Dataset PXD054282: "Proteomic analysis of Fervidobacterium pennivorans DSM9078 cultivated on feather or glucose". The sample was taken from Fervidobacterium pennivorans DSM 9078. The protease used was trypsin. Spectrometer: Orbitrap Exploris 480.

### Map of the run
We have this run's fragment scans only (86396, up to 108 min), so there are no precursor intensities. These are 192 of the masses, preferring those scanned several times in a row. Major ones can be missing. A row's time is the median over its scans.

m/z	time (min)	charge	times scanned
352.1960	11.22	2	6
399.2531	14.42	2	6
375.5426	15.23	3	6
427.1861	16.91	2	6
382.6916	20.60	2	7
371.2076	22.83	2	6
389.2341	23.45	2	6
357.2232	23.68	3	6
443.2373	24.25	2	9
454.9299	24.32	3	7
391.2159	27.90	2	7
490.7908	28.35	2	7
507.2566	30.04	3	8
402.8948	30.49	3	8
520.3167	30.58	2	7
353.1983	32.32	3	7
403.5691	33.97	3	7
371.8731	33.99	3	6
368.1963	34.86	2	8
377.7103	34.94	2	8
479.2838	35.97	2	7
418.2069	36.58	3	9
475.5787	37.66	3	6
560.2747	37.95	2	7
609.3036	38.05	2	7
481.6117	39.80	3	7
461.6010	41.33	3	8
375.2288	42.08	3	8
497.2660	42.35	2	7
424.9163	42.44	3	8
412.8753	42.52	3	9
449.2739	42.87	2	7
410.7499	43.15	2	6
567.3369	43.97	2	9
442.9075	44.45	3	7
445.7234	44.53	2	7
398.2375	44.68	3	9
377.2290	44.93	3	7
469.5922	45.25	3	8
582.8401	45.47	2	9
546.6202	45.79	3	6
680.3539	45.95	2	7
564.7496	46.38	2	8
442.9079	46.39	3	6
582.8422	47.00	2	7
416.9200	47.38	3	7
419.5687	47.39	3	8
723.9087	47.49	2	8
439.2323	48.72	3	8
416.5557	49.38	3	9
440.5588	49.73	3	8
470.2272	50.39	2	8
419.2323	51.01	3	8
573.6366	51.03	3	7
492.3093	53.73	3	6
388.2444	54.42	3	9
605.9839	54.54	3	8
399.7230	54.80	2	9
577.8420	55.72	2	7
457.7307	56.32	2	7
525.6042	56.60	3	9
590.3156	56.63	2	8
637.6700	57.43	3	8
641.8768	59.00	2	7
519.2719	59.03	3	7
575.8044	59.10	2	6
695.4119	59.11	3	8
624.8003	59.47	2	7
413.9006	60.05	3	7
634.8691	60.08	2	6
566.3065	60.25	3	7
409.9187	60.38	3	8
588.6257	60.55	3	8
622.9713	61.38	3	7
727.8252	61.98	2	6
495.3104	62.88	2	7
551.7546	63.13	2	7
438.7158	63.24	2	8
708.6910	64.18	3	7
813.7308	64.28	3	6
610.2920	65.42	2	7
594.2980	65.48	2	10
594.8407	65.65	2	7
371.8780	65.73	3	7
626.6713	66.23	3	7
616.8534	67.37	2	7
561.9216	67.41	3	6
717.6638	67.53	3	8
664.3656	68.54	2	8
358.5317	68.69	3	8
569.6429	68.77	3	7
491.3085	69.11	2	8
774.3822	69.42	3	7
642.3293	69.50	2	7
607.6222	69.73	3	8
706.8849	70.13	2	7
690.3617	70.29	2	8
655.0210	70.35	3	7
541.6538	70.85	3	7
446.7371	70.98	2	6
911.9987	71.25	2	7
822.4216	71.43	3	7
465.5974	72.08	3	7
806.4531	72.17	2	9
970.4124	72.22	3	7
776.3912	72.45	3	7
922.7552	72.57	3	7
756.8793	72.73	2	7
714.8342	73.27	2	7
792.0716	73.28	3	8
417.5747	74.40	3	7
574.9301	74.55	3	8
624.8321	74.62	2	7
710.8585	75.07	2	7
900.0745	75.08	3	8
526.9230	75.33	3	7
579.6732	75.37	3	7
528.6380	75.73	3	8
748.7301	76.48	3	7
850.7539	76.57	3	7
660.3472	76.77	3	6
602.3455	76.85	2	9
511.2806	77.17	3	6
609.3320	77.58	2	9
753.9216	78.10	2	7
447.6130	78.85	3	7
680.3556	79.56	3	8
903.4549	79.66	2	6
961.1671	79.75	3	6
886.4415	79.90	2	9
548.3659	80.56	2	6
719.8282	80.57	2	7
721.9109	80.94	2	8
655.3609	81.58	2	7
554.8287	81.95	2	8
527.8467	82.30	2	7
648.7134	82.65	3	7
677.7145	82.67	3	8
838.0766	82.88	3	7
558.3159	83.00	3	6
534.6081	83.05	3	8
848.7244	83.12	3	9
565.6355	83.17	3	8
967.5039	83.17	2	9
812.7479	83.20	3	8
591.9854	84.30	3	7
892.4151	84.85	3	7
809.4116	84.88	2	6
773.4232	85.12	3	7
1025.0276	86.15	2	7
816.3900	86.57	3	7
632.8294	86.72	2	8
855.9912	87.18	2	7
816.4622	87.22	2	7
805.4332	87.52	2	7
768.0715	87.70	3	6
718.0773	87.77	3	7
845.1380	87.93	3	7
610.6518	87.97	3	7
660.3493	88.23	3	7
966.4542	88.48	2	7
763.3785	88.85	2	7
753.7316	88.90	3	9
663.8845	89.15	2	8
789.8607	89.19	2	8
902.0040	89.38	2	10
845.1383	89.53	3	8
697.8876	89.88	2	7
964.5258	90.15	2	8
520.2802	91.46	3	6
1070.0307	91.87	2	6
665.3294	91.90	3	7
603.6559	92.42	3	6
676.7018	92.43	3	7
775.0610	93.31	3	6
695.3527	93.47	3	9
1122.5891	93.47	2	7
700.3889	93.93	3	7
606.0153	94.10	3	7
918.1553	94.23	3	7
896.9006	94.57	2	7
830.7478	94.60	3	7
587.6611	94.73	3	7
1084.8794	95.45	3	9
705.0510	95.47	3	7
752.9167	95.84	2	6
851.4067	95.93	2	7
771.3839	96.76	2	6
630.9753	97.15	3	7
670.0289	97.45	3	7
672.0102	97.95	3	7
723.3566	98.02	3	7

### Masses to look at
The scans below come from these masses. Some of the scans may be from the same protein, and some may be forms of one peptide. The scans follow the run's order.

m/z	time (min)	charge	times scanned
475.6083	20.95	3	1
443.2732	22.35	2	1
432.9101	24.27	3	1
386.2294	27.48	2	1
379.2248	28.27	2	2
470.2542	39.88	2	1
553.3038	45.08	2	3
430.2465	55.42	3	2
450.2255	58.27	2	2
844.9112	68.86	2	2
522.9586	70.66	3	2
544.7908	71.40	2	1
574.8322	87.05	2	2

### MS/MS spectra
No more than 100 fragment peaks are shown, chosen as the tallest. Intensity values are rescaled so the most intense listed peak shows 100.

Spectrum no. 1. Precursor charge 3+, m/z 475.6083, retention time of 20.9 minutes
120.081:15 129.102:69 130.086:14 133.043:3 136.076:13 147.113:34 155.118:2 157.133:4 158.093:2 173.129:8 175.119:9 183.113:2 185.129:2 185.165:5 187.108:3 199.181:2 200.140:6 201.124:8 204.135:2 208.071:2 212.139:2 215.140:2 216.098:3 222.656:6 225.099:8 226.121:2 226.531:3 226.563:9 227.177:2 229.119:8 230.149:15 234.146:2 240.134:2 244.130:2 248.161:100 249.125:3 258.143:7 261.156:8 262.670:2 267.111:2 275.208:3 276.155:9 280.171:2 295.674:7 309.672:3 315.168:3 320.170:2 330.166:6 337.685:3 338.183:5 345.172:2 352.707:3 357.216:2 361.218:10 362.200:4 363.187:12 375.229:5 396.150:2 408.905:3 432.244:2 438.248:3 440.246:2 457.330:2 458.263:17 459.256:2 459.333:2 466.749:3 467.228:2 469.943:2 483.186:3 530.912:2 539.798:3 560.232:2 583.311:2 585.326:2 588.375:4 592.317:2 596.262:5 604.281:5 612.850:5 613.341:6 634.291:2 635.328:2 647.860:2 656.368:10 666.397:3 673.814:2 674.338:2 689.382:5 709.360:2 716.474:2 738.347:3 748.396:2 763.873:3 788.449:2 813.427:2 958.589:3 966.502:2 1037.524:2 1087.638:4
Interpretation: ISHEELKELAKK
Certainty: firm
Protein: D-ribose pyranase (rbsD, H9U9W7)
Fragment annotation: 129.102: y(1)-H2O | 130.086: y(1)-NH3 | 147.113: y(1) | 173.129: a(2) | 183.113: b(2)-H2O | 201.124: b(2) | 275.208: y(2) | 320.170: b(3)-H2O | 338.183: b(3) | 408.905: y(10)(3+) | 459.333: y(4) | 467.228: b(4) | 588.375: y(5) | 596.262: b(5) | 612.850: y(10)(2+) | 647.860: y(11)-NH3(2+) | 656.368: y(11)(2+) | 709.360: b(6) | 716.474: y(6) | 958.589: y(8) | 966.502: b(8) | 1087.638: y(9)

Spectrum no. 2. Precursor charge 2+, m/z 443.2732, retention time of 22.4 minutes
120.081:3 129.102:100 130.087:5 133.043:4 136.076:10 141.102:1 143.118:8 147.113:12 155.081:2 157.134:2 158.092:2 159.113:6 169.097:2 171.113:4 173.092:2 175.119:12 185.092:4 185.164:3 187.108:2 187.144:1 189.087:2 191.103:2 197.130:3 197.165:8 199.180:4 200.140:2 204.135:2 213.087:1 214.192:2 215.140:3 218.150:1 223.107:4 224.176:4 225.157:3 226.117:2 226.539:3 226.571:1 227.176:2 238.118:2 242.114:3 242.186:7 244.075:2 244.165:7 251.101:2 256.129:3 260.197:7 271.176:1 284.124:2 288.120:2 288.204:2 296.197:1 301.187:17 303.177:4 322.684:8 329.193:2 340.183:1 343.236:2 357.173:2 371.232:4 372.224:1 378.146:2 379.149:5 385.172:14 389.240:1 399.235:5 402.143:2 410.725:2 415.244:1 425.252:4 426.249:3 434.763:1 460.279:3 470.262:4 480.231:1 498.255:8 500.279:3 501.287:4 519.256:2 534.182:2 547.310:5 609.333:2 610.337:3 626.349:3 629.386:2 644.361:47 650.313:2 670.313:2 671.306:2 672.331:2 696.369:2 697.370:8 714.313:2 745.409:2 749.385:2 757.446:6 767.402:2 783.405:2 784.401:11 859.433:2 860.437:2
Interpretation: KLPSAELK
Certainty: firm
Protein: D-ribose pyranase (rbsD, H9U9W7)
Fragment annotation: 129.102: y(1)-H2O | 130.087: y(1)-NH3 | 147.113: y(1) | 214.192: a(2) | 224.176: b(2)-H2O | 225.157: b(2)-NH3 | 238.118: internal PSA-H2O | 242.186: b(2) | 256.129: internal PSA | 260.197: y(2) | 288.120: internal SAE | 322.684: y(6)(2+) | 371.232: y(3)-H2O | 385.172: internal PSAE | 389.240: y(3) | 434.763: prec-NH3(2+) | 460.279: y(4) | 498.255: internal PSAEL | 547.310: y(5) | 626.349: b(6) | 644.361: y(6) | 757.446: y(7)

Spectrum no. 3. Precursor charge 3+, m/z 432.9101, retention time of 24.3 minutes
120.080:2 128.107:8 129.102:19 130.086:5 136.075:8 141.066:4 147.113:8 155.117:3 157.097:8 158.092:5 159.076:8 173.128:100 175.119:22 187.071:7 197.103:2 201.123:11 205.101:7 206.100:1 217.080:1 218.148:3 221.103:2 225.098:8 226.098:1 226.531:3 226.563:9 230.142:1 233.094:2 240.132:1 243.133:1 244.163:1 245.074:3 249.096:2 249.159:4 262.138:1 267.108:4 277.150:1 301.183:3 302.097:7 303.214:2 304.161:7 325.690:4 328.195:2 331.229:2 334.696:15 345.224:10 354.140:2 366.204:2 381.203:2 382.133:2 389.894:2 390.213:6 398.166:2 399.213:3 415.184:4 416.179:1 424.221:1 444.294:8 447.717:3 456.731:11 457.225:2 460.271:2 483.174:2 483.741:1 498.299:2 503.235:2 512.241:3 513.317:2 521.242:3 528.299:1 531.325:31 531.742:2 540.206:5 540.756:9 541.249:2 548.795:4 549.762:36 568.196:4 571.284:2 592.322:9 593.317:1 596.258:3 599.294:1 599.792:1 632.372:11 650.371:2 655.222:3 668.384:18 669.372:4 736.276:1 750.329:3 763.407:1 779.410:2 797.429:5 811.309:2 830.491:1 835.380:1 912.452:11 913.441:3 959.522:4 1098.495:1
Relative to scan 1, the neutral mass is about 128.09 Da lighter. Shared peaks include scan 1's b(2), b(5) and y(1). Shifted by that mass, divided by the ion's charge: scan 1's y(4) to 331.229 (y(3) here), y(5) to 460.271 (y(4) here), y(8) to 830.491 (y(7) here), y(9) to 959.522 (y(8) here), y(10)(2+) to 548.795 (y(9)(2+) here).
Interpretation: ISHEELKELAK
Certainty: firm
Protein: D-ribose pyranase (rbsD, H9U9W7)
Fragment annotation: 129.102: y(1)-H2O | 130.086: y(1)-NH3 | 147.113: y(1) | 173.128: a(2) | 201.123: b(2) | 218.148: y(2) | 331.229: y(3) | 460.271: y(4) | 483.174: internal SHEE | 483.741: b(8)(2+) | 548.795: y(9)(2+) | 592.322: y(10)(2+) | 596.258: b(5) | 830.491: y(7) | 959.522: y(8)

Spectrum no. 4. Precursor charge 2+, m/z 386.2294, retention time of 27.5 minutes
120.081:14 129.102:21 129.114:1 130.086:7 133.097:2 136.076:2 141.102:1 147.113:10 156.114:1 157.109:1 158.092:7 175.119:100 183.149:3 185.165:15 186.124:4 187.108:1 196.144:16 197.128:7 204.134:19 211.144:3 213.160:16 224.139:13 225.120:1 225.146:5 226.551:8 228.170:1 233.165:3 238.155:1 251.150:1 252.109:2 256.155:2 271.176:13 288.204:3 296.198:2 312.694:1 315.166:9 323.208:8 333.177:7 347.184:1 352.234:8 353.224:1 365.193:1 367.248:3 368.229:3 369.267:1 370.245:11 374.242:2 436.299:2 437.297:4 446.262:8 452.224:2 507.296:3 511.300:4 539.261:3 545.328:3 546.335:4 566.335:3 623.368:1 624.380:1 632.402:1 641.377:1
Interpretation: unassigned

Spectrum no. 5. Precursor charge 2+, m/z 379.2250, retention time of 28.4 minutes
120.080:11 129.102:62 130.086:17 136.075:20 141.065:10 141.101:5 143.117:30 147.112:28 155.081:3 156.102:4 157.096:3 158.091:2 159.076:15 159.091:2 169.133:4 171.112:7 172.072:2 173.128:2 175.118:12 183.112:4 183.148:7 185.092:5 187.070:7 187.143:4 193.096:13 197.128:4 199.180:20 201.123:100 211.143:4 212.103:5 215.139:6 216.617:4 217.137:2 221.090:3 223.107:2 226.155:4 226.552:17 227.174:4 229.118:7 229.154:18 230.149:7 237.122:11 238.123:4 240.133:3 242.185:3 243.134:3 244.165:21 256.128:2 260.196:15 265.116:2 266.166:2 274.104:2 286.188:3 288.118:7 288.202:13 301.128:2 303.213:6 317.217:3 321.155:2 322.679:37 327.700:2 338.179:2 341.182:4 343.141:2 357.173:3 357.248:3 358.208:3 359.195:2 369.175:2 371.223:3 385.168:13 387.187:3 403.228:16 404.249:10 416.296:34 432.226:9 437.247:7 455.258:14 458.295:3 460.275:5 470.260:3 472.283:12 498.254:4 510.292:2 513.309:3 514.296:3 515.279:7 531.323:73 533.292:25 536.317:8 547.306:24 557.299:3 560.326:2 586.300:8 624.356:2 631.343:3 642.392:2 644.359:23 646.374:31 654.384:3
Against scan 2, the neutral mass is about 128.10 Da lighter. Recurring here: scan 2's y(1), y(2), y(4), y(5), y(6) and y(6)(2+). Shifted by that mass: scan 2's b(6) to 498.254 (b(5) here).
Interpretation: LPSAELK
Certainty: firm
Protein: D-ribose pyranase (rbsD, H9U9W7)
Fragment annotation: 129.102: y(1)-H2O | 130.086: y(1)-NH3 | 147.112: y(1) | 183.148: a(2) | 211.143: b(2) | 242.185: y(2)-H2O | 260.196: y(2) | 322.679: y(6)(2+) | 371.223: y(3)-H2O | 460.275: y(4) | 470.260: a(5) | 498.254: b(5) | 547.306: y(5) | 644.359: y(6)

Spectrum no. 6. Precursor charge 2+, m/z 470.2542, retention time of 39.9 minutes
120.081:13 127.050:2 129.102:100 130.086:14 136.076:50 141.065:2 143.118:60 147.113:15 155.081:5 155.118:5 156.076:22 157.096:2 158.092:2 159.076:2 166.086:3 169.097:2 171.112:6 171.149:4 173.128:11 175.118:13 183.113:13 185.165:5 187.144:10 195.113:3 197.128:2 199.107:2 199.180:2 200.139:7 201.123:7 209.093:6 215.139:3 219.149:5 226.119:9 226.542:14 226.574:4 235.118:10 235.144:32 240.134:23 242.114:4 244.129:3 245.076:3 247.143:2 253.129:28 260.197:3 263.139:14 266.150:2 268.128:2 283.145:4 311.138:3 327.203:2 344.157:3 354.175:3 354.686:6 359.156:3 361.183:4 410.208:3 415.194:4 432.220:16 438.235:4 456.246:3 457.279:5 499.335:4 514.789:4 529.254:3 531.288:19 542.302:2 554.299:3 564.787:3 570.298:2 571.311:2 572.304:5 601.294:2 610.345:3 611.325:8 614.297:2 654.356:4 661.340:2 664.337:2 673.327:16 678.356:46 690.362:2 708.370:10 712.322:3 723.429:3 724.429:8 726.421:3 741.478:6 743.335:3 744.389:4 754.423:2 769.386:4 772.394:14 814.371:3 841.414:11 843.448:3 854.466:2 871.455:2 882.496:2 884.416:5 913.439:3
Interpretation: unidentified

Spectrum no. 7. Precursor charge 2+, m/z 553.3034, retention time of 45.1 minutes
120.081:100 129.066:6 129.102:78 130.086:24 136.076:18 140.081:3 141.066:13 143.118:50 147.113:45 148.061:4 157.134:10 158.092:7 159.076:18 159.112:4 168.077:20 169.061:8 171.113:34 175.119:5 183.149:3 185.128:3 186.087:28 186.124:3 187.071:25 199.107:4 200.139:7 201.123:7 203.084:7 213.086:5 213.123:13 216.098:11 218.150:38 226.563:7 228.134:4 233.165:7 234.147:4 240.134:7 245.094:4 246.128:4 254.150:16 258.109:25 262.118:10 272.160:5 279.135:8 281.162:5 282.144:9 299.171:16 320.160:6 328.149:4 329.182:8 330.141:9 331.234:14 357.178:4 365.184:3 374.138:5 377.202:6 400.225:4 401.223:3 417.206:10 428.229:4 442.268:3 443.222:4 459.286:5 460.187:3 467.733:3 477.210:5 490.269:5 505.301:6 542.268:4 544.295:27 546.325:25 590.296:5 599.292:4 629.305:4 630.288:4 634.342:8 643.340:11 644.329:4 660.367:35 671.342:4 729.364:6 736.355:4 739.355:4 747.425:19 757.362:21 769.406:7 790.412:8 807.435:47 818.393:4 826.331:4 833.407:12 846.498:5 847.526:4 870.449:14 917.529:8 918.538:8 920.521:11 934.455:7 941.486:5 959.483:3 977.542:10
Interpretation: QGIFNSQIAK
Certainty: firm
Protein: D-ribose pyranase (rbsD, H9U9W7)
Fragment annotation: 120.081: F immonium | 129.102: y(1)-H2O | 130.086: y(1)-NH3 | 143.118: internal GI-CO | 147.113: y(1) | 157.134: internal IA-CO | 158.092: a(2) | 168.077: b(2)-H2O | 169.061: b(2)-NH3 | 171.113: internal GI | 185.128: internal IA | 186.087: b(2) | 200.139: y(2)-H2O | 201.123: y(2)-NH3 | 216.098: internal SQ | 218.150: y(2) | 262.118: internal FN | 281.162: b(3)-H2O | 282.144: b(3)-NH3 | 299.171: b(3) | 329.182: internal SQI | 330.141: internal NSQ | 331.234: y(3) | 428.229: b(4)-H2O | 442.268: y(4)-NH3 | 443.222: internal NSQI | 477.210: internal FNSQ | 542.268: b(5)-H2O | 544.295: prec-H2O(2+) | 546.325: y(5) | 629.305: b(6)-H2O | 630.288: b(6)-NH3 | 643.340: y(6)-NH3 | 660.367: y(6) | 757.362: b(7)-H2O | 790.412: y(7)-NH3 | 807.435: y(7) | 870.449: b(8)-H2O | 920.521: y(8) | 941.486: b(9)-H2O | 977.542: y(9)

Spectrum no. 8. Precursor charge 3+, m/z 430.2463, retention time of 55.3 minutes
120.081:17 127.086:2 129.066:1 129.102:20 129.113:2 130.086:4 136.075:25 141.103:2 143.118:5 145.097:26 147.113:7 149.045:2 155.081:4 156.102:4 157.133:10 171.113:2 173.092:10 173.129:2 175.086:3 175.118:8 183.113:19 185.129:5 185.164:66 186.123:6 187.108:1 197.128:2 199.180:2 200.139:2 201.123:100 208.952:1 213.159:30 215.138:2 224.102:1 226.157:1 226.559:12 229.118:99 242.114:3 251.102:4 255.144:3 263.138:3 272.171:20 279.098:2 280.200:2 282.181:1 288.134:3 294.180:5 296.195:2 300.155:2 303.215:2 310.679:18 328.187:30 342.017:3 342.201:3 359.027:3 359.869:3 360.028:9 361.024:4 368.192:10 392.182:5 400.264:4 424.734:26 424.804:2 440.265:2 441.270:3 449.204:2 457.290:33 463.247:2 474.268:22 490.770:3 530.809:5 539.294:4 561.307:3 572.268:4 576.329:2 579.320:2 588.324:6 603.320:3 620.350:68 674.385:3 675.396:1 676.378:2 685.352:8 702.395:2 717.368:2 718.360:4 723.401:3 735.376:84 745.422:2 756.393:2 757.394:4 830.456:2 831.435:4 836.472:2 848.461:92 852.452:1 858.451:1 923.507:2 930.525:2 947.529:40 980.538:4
Interpretation: IDIVLDYGKPR
Certainty: firm
Protein: D-ribose pyranase (rbsD, H9U9W7)
Fragment annotation: 129.113: R immonium | 136.075: Y immonium | 175.118: y(1) | 185.164: internal IV-CO | 186.123: internal GK | 201.123: a(2) | 213.159: internal IV | 229.118: b(2) | 251.102: internal DY-CO | 255.144: y(2)-NH3 | 272.171: y(2) | 279.098: internal DY | 310.679: y(5)(2+) | 328.187: internal DIV | 342.201: b(3) | 368.192: y(6)(2+) | 392.182: internal LDY | 400.264: y(3) | 424.734: y(7)(2+) | 440.265: y(4)-NH3 | 441.270: b(4) | 449.204: internal LDYG | 457.290: y(4) | 474.268: y(8)(2+) | 530.809: y(9)(2+) | 579.320: y(10)-H2O(2+) | 588.324: y(10)(2+) | 603.320: y(5)-NH3 | 620.350: y(5) | 717.368: y(6)-H2O | 735.376: y(6) | 830.456: y(7)-H2O | 831.435: y(7)-NH3 | 848.461: y(7) | 947.529: y(8)

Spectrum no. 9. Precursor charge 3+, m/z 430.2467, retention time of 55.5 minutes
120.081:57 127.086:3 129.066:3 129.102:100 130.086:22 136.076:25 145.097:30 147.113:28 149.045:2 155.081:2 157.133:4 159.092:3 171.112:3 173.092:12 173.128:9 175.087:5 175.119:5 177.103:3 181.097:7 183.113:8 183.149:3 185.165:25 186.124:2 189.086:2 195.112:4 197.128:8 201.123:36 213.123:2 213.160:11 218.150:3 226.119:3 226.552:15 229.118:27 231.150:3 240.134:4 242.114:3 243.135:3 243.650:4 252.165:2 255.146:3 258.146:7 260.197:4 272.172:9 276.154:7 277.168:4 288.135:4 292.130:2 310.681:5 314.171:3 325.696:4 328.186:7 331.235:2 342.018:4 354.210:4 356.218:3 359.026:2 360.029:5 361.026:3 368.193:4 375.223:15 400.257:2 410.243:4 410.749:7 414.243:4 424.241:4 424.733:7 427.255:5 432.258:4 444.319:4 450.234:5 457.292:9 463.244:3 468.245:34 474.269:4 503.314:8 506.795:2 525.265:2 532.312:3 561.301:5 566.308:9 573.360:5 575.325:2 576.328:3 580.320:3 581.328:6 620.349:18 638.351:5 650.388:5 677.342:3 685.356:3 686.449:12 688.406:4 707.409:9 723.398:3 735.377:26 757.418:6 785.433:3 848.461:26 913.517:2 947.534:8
Same precursor as scan 8 and at about the same time. The peaks in common include that scan's y(5), y(5)(2+), y(6), y(6)(2+), y(7), y(7)(2+), y(8) and y(8)(2+).
Interpretation: IDIVLDYGKPR
Certainty: firm
Protein: D-ribose pyranase (rbsD, H9U9W7)
Fragment annotation: 136.076: Y immonium | 175.119: y(1) | 201.123: a(2) | 229.118: b(2) | 255.146: y(2)-NH3 | 272.172: y(2) | 310.681: y(5)(2+) | 328.186: internal DIV | 354.210: y(9)(3+) | 368.193: y(6)(2+) | 424.241: prec-H2O(3+) | 424.733: y(7)(2+) | 457.292: y(4) | 474.269: y(8)(2+) | 620.349: y(5) | 735.377: y(6) | 848.461: y(7) | 947.534: y(8)
Another precursor seems to contribute: TALELALK/2 at m/z 429.77, with 147.113: y(1) | 173.092: b(2) | 260.197: y(2) | 331.235: y(3) | 444.319: y(4) | 573.360: y(5) | 686.449: y(6)

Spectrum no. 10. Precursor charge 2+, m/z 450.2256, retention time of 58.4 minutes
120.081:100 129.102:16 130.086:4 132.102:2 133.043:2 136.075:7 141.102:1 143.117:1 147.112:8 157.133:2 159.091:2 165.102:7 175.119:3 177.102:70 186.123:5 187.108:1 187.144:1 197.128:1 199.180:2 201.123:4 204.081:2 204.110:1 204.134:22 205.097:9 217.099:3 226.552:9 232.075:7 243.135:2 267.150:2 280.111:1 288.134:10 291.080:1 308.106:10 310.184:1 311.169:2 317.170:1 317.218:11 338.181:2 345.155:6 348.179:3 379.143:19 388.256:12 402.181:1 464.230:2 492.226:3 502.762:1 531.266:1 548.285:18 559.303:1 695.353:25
Interpretation: GFFC(cam)AIGK
Certainty: firm
Protein: (2Fe-2S)-binding protein (Ferpe_0869, H9UBU0)
Fragment annotation: 120.081: F immonium | 129.102: y(1)-H2O | 130.086: y(1)-NH3 | 133.043: C(cam) immonium | 147.112: y(1) | 177.102: a(2) | 186.123: y(2)-H2O | 187.108: y(2)-NH3 | 204.081: internal C(cam)A-CO | 204.134: y(2) | 205.097: b(2) | 232.075: internal C(cam)A | 280.111: internal FC(cam)-CO | 308.106: internal FC(cam) | 317.218: y(3) | 348.179: y(6)(2+) | 379.143: internal FC(cam)A | 388.256: y(4) | 402.181: internal C(cam)AIG | 492.226: internal FC(cam)AI | 548.285: y(5) | 695.353: y(6)

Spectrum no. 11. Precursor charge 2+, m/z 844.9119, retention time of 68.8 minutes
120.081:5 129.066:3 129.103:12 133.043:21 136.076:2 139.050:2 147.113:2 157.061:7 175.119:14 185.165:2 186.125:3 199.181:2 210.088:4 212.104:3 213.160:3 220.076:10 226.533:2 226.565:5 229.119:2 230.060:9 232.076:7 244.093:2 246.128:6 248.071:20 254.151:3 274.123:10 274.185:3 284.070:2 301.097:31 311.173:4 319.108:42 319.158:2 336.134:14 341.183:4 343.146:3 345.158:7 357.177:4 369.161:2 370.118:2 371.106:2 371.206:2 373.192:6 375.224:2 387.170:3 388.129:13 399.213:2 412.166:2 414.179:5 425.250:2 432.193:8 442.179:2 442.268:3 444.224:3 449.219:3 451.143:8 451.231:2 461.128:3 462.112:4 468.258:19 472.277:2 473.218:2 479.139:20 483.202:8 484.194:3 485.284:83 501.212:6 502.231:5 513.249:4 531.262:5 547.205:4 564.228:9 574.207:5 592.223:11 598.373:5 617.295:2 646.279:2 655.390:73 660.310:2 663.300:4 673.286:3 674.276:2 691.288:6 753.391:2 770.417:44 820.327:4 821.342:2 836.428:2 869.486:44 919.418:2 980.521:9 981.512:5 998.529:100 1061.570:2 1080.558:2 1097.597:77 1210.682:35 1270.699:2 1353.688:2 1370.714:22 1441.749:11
Interpretation: C(cam)SAC(cam)LVEVDGIPNVR
Certainty: firm
Protein: (2Fe-2S)-binding protein (Ferpe_0869, H9UBU0)
Fragment annotation: 133.043: a(1) | 175.119: y(1) | 185.165: internal LV-CO | 212.104: internal PN | 213.160: internal LV | 220.076: a(2) | 229.119: internal VE | 230.060: b(2)-H2O | 232.076: internal AC(cam) | 246.128: internal C(cam)L-CO | 248.071: b(2) | 274.123: internal C(cam)L | 274.185: y(2) | 301.097: b(3)-H2O | 311.173: internal PNV | 319.108: b(3) | 345.158: internal AC(cam)L | 371.206: y(3)-NH3 | 373.192: internal C(cam)LV | 432.193: internal SAC(cam)L | 451.143: a(4) | 461.128: b(4)-H2O | 468.258: y(4)-NH3 | 479.139: b(4) | 485.284: y(4) | 502.231: internal C(cam)LVE | 564.228: a(5) | 574.207: b(5)-H2O | 592.223: b(5) | 598.373: y(5) | 655.390: y(6) | 663.300: a(6) | 673.286: b(6)-H2O | 691.288: b(6) | 753.391: y(7)-NH3 | 770.417: y(7) | 820.327: b(7) | 869.486: y(8) | 980.521: y(9)-H2O | 998.529: y(9) | 1097.597: y(10) | 1210.682: y(11) | 1353.688: y(12)-NH3 | 1370.714: y(12) | 1441.749: y(13)

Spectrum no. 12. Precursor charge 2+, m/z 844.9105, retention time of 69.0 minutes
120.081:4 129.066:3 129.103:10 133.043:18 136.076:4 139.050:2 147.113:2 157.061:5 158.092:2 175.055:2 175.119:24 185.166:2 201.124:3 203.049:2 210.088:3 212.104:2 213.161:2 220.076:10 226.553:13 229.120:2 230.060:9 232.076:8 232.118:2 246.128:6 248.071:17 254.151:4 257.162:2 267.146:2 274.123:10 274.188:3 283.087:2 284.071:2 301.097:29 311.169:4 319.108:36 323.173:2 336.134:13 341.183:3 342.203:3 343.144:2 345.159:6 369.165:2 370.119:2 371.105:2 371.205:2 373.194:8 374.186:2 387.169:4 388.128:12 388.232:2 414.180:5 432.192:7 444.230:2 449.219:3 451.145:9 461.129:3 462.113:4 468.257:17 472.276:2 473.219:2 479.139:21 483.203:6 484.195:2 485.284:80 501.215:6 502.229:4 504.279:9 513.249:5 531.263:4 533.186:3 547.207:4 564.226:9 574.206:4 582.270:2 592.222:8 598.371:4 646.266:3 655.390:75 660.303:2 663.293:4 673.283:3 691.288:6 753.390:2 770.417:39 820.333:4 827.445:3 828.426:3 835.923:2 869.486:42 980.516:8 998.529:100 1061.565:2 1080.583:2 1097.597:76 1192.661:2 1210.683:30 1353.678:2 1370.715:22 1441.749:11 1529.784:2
Same precursor as scan 11 and at about the same time. Recurring here: that scan's y(6), y(7), y(8), y(9), y(10), y(11), y(12) and y(13).
Interpretation: C(cam)SAC(cam)LVEVDGIPNVR
Certainty: firm
Protein: (2Fe-2S)-binding protein (Ferpe_0869, H9UBU0)
Fragment annotation: 133.043: a(1) | 158.092: y(1)-NH3 | 175.119: y(1) | 185.166: internal LV-CO | 201.124: internal VE-CO | 212.104: internal PN | 213.161: internal LV | 220.076: a(2) | 229.120: internal VE | 230.060: b(2)-H2O | 232.076: internal AC(cam) | 246.128: internal C(cam)L-CO | 248.071: b(2) | 257.162: y(2)-NH3 | 274.123: internal C(cam)L | 274.188: y(2) | 301.097: b(3)-H2O | 319.108: b(3) | 342.203: internal LVE | 345.159: internal AC(cam)L | 371.205: y(3)-NH3 | 373.194: internal C(cam)LV | 388.232: y(3) | 432.192: internal SAC(cam)L | 444.230: internal AC(cam)LV | 451.145: a(4) | 461.129: b(4)-H2O | 468.257: y(4)-NH3 | 479.139: b(4) | 485.284: y(4) | 564.226: a(5) | 574.206: b(5)-H2O | 592.222: b(5) | 598.371: y(5) | 655.390: y(6) | 663.293: a(6) | 673.283: b(6)-H2O | 691.288: b(6) | 753.390: y(7)-NH3 | 770.417: y(7) | 820.333: b(7) | 869.486: y(8) | 980.516: y(9)-H2O | 998.529: y(9) | 1097.597: y(10) | 1192.661: y(11)-H2O | 1210.683: y(11) | 1353.678: y(12)-NH3 | 1370.715: y(12) | 1441.749: y(13)

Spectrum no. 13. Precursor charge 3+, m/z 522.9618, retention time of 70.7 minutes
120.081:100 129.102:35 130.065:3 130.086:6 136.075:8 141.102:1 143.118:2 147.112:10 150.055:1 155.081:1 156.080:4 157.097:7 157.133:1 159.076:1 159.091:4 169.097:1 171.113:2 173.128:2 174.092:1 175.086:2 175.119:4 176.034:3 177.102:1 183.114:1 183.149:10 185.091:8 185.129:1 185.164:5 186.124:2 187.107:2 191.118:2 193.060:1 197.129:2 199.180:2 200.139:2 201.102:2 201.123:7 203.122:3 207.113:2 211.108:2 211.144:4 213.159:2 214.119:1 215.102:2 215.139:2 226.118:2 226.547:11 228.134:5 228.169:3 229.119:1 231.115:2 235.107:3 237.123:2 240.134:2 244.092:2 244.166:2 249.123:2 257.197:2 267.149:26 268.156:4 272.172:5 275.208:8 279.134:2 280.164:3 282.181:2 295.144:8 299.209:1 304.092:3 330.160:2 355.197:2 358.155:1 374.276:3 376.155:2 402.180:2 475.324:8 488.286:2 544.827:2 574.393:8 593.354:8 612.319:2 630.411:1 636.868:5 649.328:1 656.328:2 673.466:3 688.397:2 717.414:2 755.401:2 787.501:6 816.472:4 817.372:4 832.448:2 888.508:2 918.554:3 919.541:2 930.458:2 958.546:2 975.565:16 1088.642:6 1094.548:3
Interpretation: FFSPLGMNVVTVKK
Certainty: firm
Protein: Uncharacterized protein (Ferpe_1350, H9UD34)
Fragment annotation: 120.081: F immonium | 129.102: y(1)-H2O | 130.086: y(1)-NH3 | 143.118: internal LG-CO | 147.112: y(1) | 157.097: internal SP-CO | 171.113: internal LG | 173.128: internal VT-CO | 183.114: internal VT-H2O | 183.149: internal PL-CO | 185.091: internal SP | 186.124: internal NV-CO | 201.123: internal VT | 207.113: internal FS-CO | 211.144: internal PL | 214.119: internal NV | 228.169: internal VK | 235.107: internal FS | 257.197: y(2)-H2O | 267.149: a(2) | 275.208: y(2) | 295.144: b(2) | 355.197: internal SPLG | 374.276: y(3) | 402.180: internal GMNV | 475.324: y(4) | 488.286: y(9)(2+) | 544.827: y(10)(2+) | 574.393: y(5) | 593.354: y(11)(2+) | 612.319: internal PLGMNV | 636.868: y(12)(2+) | 649.328: b(6) | 673.466: y(6) | 787.501: y(7) | 958.546: y(9)-NH3 | 975.565: y(9) | 1088.642: y(10)

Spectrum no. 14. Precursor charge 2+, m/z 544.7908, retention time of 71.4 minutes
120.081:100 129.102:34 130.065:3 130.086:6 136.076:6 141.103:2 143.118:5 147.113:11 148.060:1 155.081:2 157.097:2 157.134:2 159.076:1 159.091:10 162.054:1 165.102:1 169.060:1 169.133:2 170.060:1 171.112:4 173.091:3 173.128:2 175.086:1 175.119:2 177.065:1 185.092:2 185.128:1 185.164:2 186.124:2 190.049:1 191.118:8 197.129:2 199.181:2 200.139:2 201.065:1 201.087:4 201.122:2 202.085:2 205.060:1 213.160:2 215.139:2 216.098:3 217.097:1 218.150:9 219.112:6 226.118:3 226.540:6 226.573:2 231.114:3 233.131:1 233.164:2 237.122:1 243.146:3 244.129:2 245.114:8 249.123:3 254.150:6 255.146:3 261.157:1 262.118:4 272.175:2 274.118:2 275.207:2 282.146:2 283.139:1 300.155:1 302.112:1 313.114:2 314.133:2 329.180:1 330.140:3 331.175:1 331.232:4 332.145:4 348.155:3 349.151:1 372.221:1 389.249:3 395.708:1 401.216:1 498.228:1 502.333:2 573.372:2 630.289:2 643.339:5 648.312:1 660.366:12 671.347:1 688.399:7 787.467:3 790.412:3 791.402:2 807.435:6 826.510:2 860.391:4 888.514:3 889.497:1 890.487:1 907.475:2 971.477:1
Relative to scan 7, this peptide measures about 17.03 Da lighter. Recurring here: that scan's y(1), y(2), y(3), y(6) and y(7). Moved by the same mass: scan 7's b(2) to 169.060, b(3) to 282.146.
Interpretation: (pyro)-QGIFNSQIAK
Certainty: firm
Protein: D-ribose pyranase (rbsD, H9U9W7)
Fragment annotation: 120.081: F immonium | 129.102: y(1)-H2O | 130.086: y(1)-NH3 | 143.118: internal GI-CO | 147.113: y(1) | 157.134: internal IA-CO | 169.060: b(2) | 171.112: internal GI | 185.128: internal IA | 200.139: y(2)-H2O | 201.122: y(2)-NH3 | 216.098: internal SQ | 218.150: y(2) | 233.164: internal IF-CO | 254.150: a(3) | 261.157: internal IF | 262.118: internal FN | 282.146: b(3) | 329.180: internal SQI | 330.140: internal NSQ | 331.232: y(3) | 349.151: internal FNS | 395.708: y(7)-NH3(2+) | 630.289: b(6) | 643.339: y(6)-NH3 | 660.366: y(6) | 790.412: y(7)-NH3 | 807.435: y(7)

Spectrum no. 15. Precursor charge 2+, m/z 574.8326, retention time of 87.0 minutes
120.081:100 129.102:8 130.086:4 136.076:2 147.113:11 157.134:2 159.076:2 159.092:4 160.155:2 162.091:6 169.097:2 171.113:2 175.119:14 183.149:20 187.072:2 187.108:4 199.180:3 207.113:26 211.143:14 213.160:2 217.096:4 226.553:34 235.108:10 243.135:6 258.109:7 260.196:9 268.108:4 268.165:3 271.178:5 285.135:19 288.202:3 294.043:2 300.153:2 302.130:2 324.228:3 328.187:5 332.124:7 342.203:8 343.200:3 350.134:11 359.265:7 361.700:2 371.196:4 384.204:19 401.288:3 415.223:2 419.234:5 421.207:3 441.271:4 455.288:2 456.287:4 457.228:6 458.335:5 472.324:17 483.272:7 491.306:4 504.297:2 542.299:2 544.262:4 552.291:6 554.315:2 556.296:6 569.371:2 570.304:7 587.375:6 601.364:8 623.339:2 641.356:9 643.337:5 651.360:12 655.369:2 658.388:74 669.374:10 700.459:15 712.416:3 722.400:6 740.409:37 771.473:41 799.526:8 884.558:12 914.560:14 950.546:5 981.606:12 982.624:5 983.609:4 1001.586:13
Interpretation: FSDVLEVVLK
Certainty: firm
Protein: D-ribose pyranase (rbsD, H9U9W7)
Fragment annotation: 120.081: F immonium | 129.102: y(1)-H2O | 130.086: y(1)-NH3 | 147.113: y(1) | 207.113: a(2) | 217.096: b(2)-H2O | 235.108: b(2) | 260.196: y(2) | 328.187: internal DVL | 332.124: b(3)-H2O | 342.203: internal VLE | 350.134: b(3) | 359.265: y(3) | 441.271: internal VLEV | 457.228: internal DVLE | 458.335: y(4) | 569.371: y(5)-H2O | 587.375: y(5) | 700.459: y(6) | 799.526: y(7) | 914.560: y(8) | 1001.586: y(9)
Another precursor seems to contribute: FHVVSVAPLLGEAIIR/3 at m/z 574.34, with 175.119: y(1) | 285.135: b(2) | 288.202: y(2) | 384.204: b(3) | 401.288: y(3) | 472.324: y(4) | 483.272: b(4) | 570.304: b(5) | 601.364: y(5) | 658.388: y(6) | 669.374: b(6) | 740.409: b(7) | 771.473: y(7) | 884.558: y(8) | 950.546: b(9) | 981.606: y(9)

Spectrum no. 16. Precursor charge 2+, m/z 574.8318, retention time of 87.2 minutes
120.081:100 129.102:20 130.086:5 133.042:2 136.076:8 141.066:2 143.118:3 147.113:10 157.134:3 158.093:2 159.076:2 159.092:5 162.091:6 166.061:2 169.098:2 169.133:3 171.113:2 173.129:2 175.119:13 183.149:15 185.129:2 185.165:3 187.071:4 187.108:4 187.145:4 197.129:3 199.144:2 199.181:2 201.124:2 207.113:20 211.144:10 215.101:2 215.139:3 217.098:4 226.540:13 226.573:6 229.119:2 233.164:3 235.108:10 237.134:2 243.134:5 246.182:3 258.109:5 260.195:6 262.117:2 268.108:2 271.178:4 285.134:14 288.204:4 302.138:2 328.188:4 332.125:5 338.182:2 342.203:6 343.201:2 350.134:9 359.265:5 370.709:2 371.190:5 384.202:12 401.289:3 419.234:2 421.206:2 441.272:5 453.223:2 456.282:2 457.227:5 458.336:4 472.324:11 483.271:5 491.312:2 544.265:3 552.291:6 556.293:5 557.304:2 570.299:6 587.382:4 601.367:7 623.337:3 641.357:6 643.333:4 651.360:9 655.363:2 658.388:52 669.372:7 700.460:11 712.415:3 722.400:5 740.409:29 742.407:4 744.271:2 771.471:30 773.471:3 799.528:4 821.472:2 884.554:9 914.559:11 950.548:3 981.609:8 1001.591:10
Same precursor as scan 15 and at about the same time. Shared peaks include that scan's y(2), y(3), y(4), y(5), y(6), y(7), y(8) and y(9).
Interpretation: FSDVLEVVLK
Certainty: firm
Protein: D-ribose pyranase (rbsD, H9U9W7)
Fragment annotation: 120.081: F immonium | 129.102: y(1)-H2O | 130.086: y(1)-NH3 | 147.113: y(1) | 207.113: a(2) | 217.098: b(2)-H2O | 235.108: b(2) | 260.195: y(2) | 328.188: internal DVL | 332.125: b(3)-H2O | 342.203: internal VLE | 350.134: b(3) | 359.265: y(3) | 441.272: internal VLEV | 457.227: internal DVLE | 458.336: y(4) | 587.382: y(5) | 700.460: y(6) | 799.528: y(7) | 914.559: y(8) | 1001.591: y(9)
Another precursor seems to contribute: FHVVSVAPLLGEAIIR/3 at m/z 574.34, with 175.119: y(1) | 285.134: b(2) | 288.204: y(2) | 384.202: b(3) | 401.289: y(3) | 472.324: y(4) | 483.271: b(4) | 601.367: y(5) | 658.388: y(6) | 669.372: b(6) | 740.409: b(7) | 771.471: y(7) | 884.554: y(8) | 950.548: b(9) | 981.609: y(9)

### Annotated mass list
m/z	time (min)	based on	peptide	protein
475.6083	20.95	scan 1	ISHEELKELAKK	rbsD
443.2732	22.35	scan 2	KLPSAELK	rbsD
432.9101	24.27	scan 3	ISHEELKELAK	rbsD
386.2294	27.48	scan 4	no label	-
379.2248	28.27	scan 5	LPSAELK	rbsD
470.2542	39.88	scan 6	no label	-
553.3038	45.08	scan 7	QGIFNSQIAK	rbsD
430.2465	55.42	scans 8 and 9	IDIVLDYGKPR	rbsD
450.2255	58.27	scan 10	GFFC(cam)AIGK	(2Fe-2S)-binding protein (H9UBU0)
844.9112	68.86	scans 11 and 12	C(cam)SAC(cam)LVEVDGIPNVR	(2Fe-2S)-binding protein (H9UBU0)
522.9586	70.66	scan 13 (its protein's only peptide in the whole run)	FFSPLGMNVVTVKK	Uncharacterized protein (H9UD34) (rests on one peptide)
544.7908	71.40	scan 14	(pyro)-QGIFNSQIAK	rbsD
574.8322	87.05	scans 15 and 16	FSDVLEVVLK	rbsD

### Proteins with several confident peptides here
- Scans 1, 2, 3, 5, 7, 8, 9, 14, 15 and 16: 7 peptides of D-ribose pyranase (rbsD, H9U9W7). These scans cover residues 4-13, 40-60, 84-91 and 93-104 of its 128 residues.
- Scans 10, 11 and 12: 2 peptides of (2Fe-2S)-binding protein (Ferpe_0869, H9UBU0). These scans cover residues 57-79 of its 102 residues.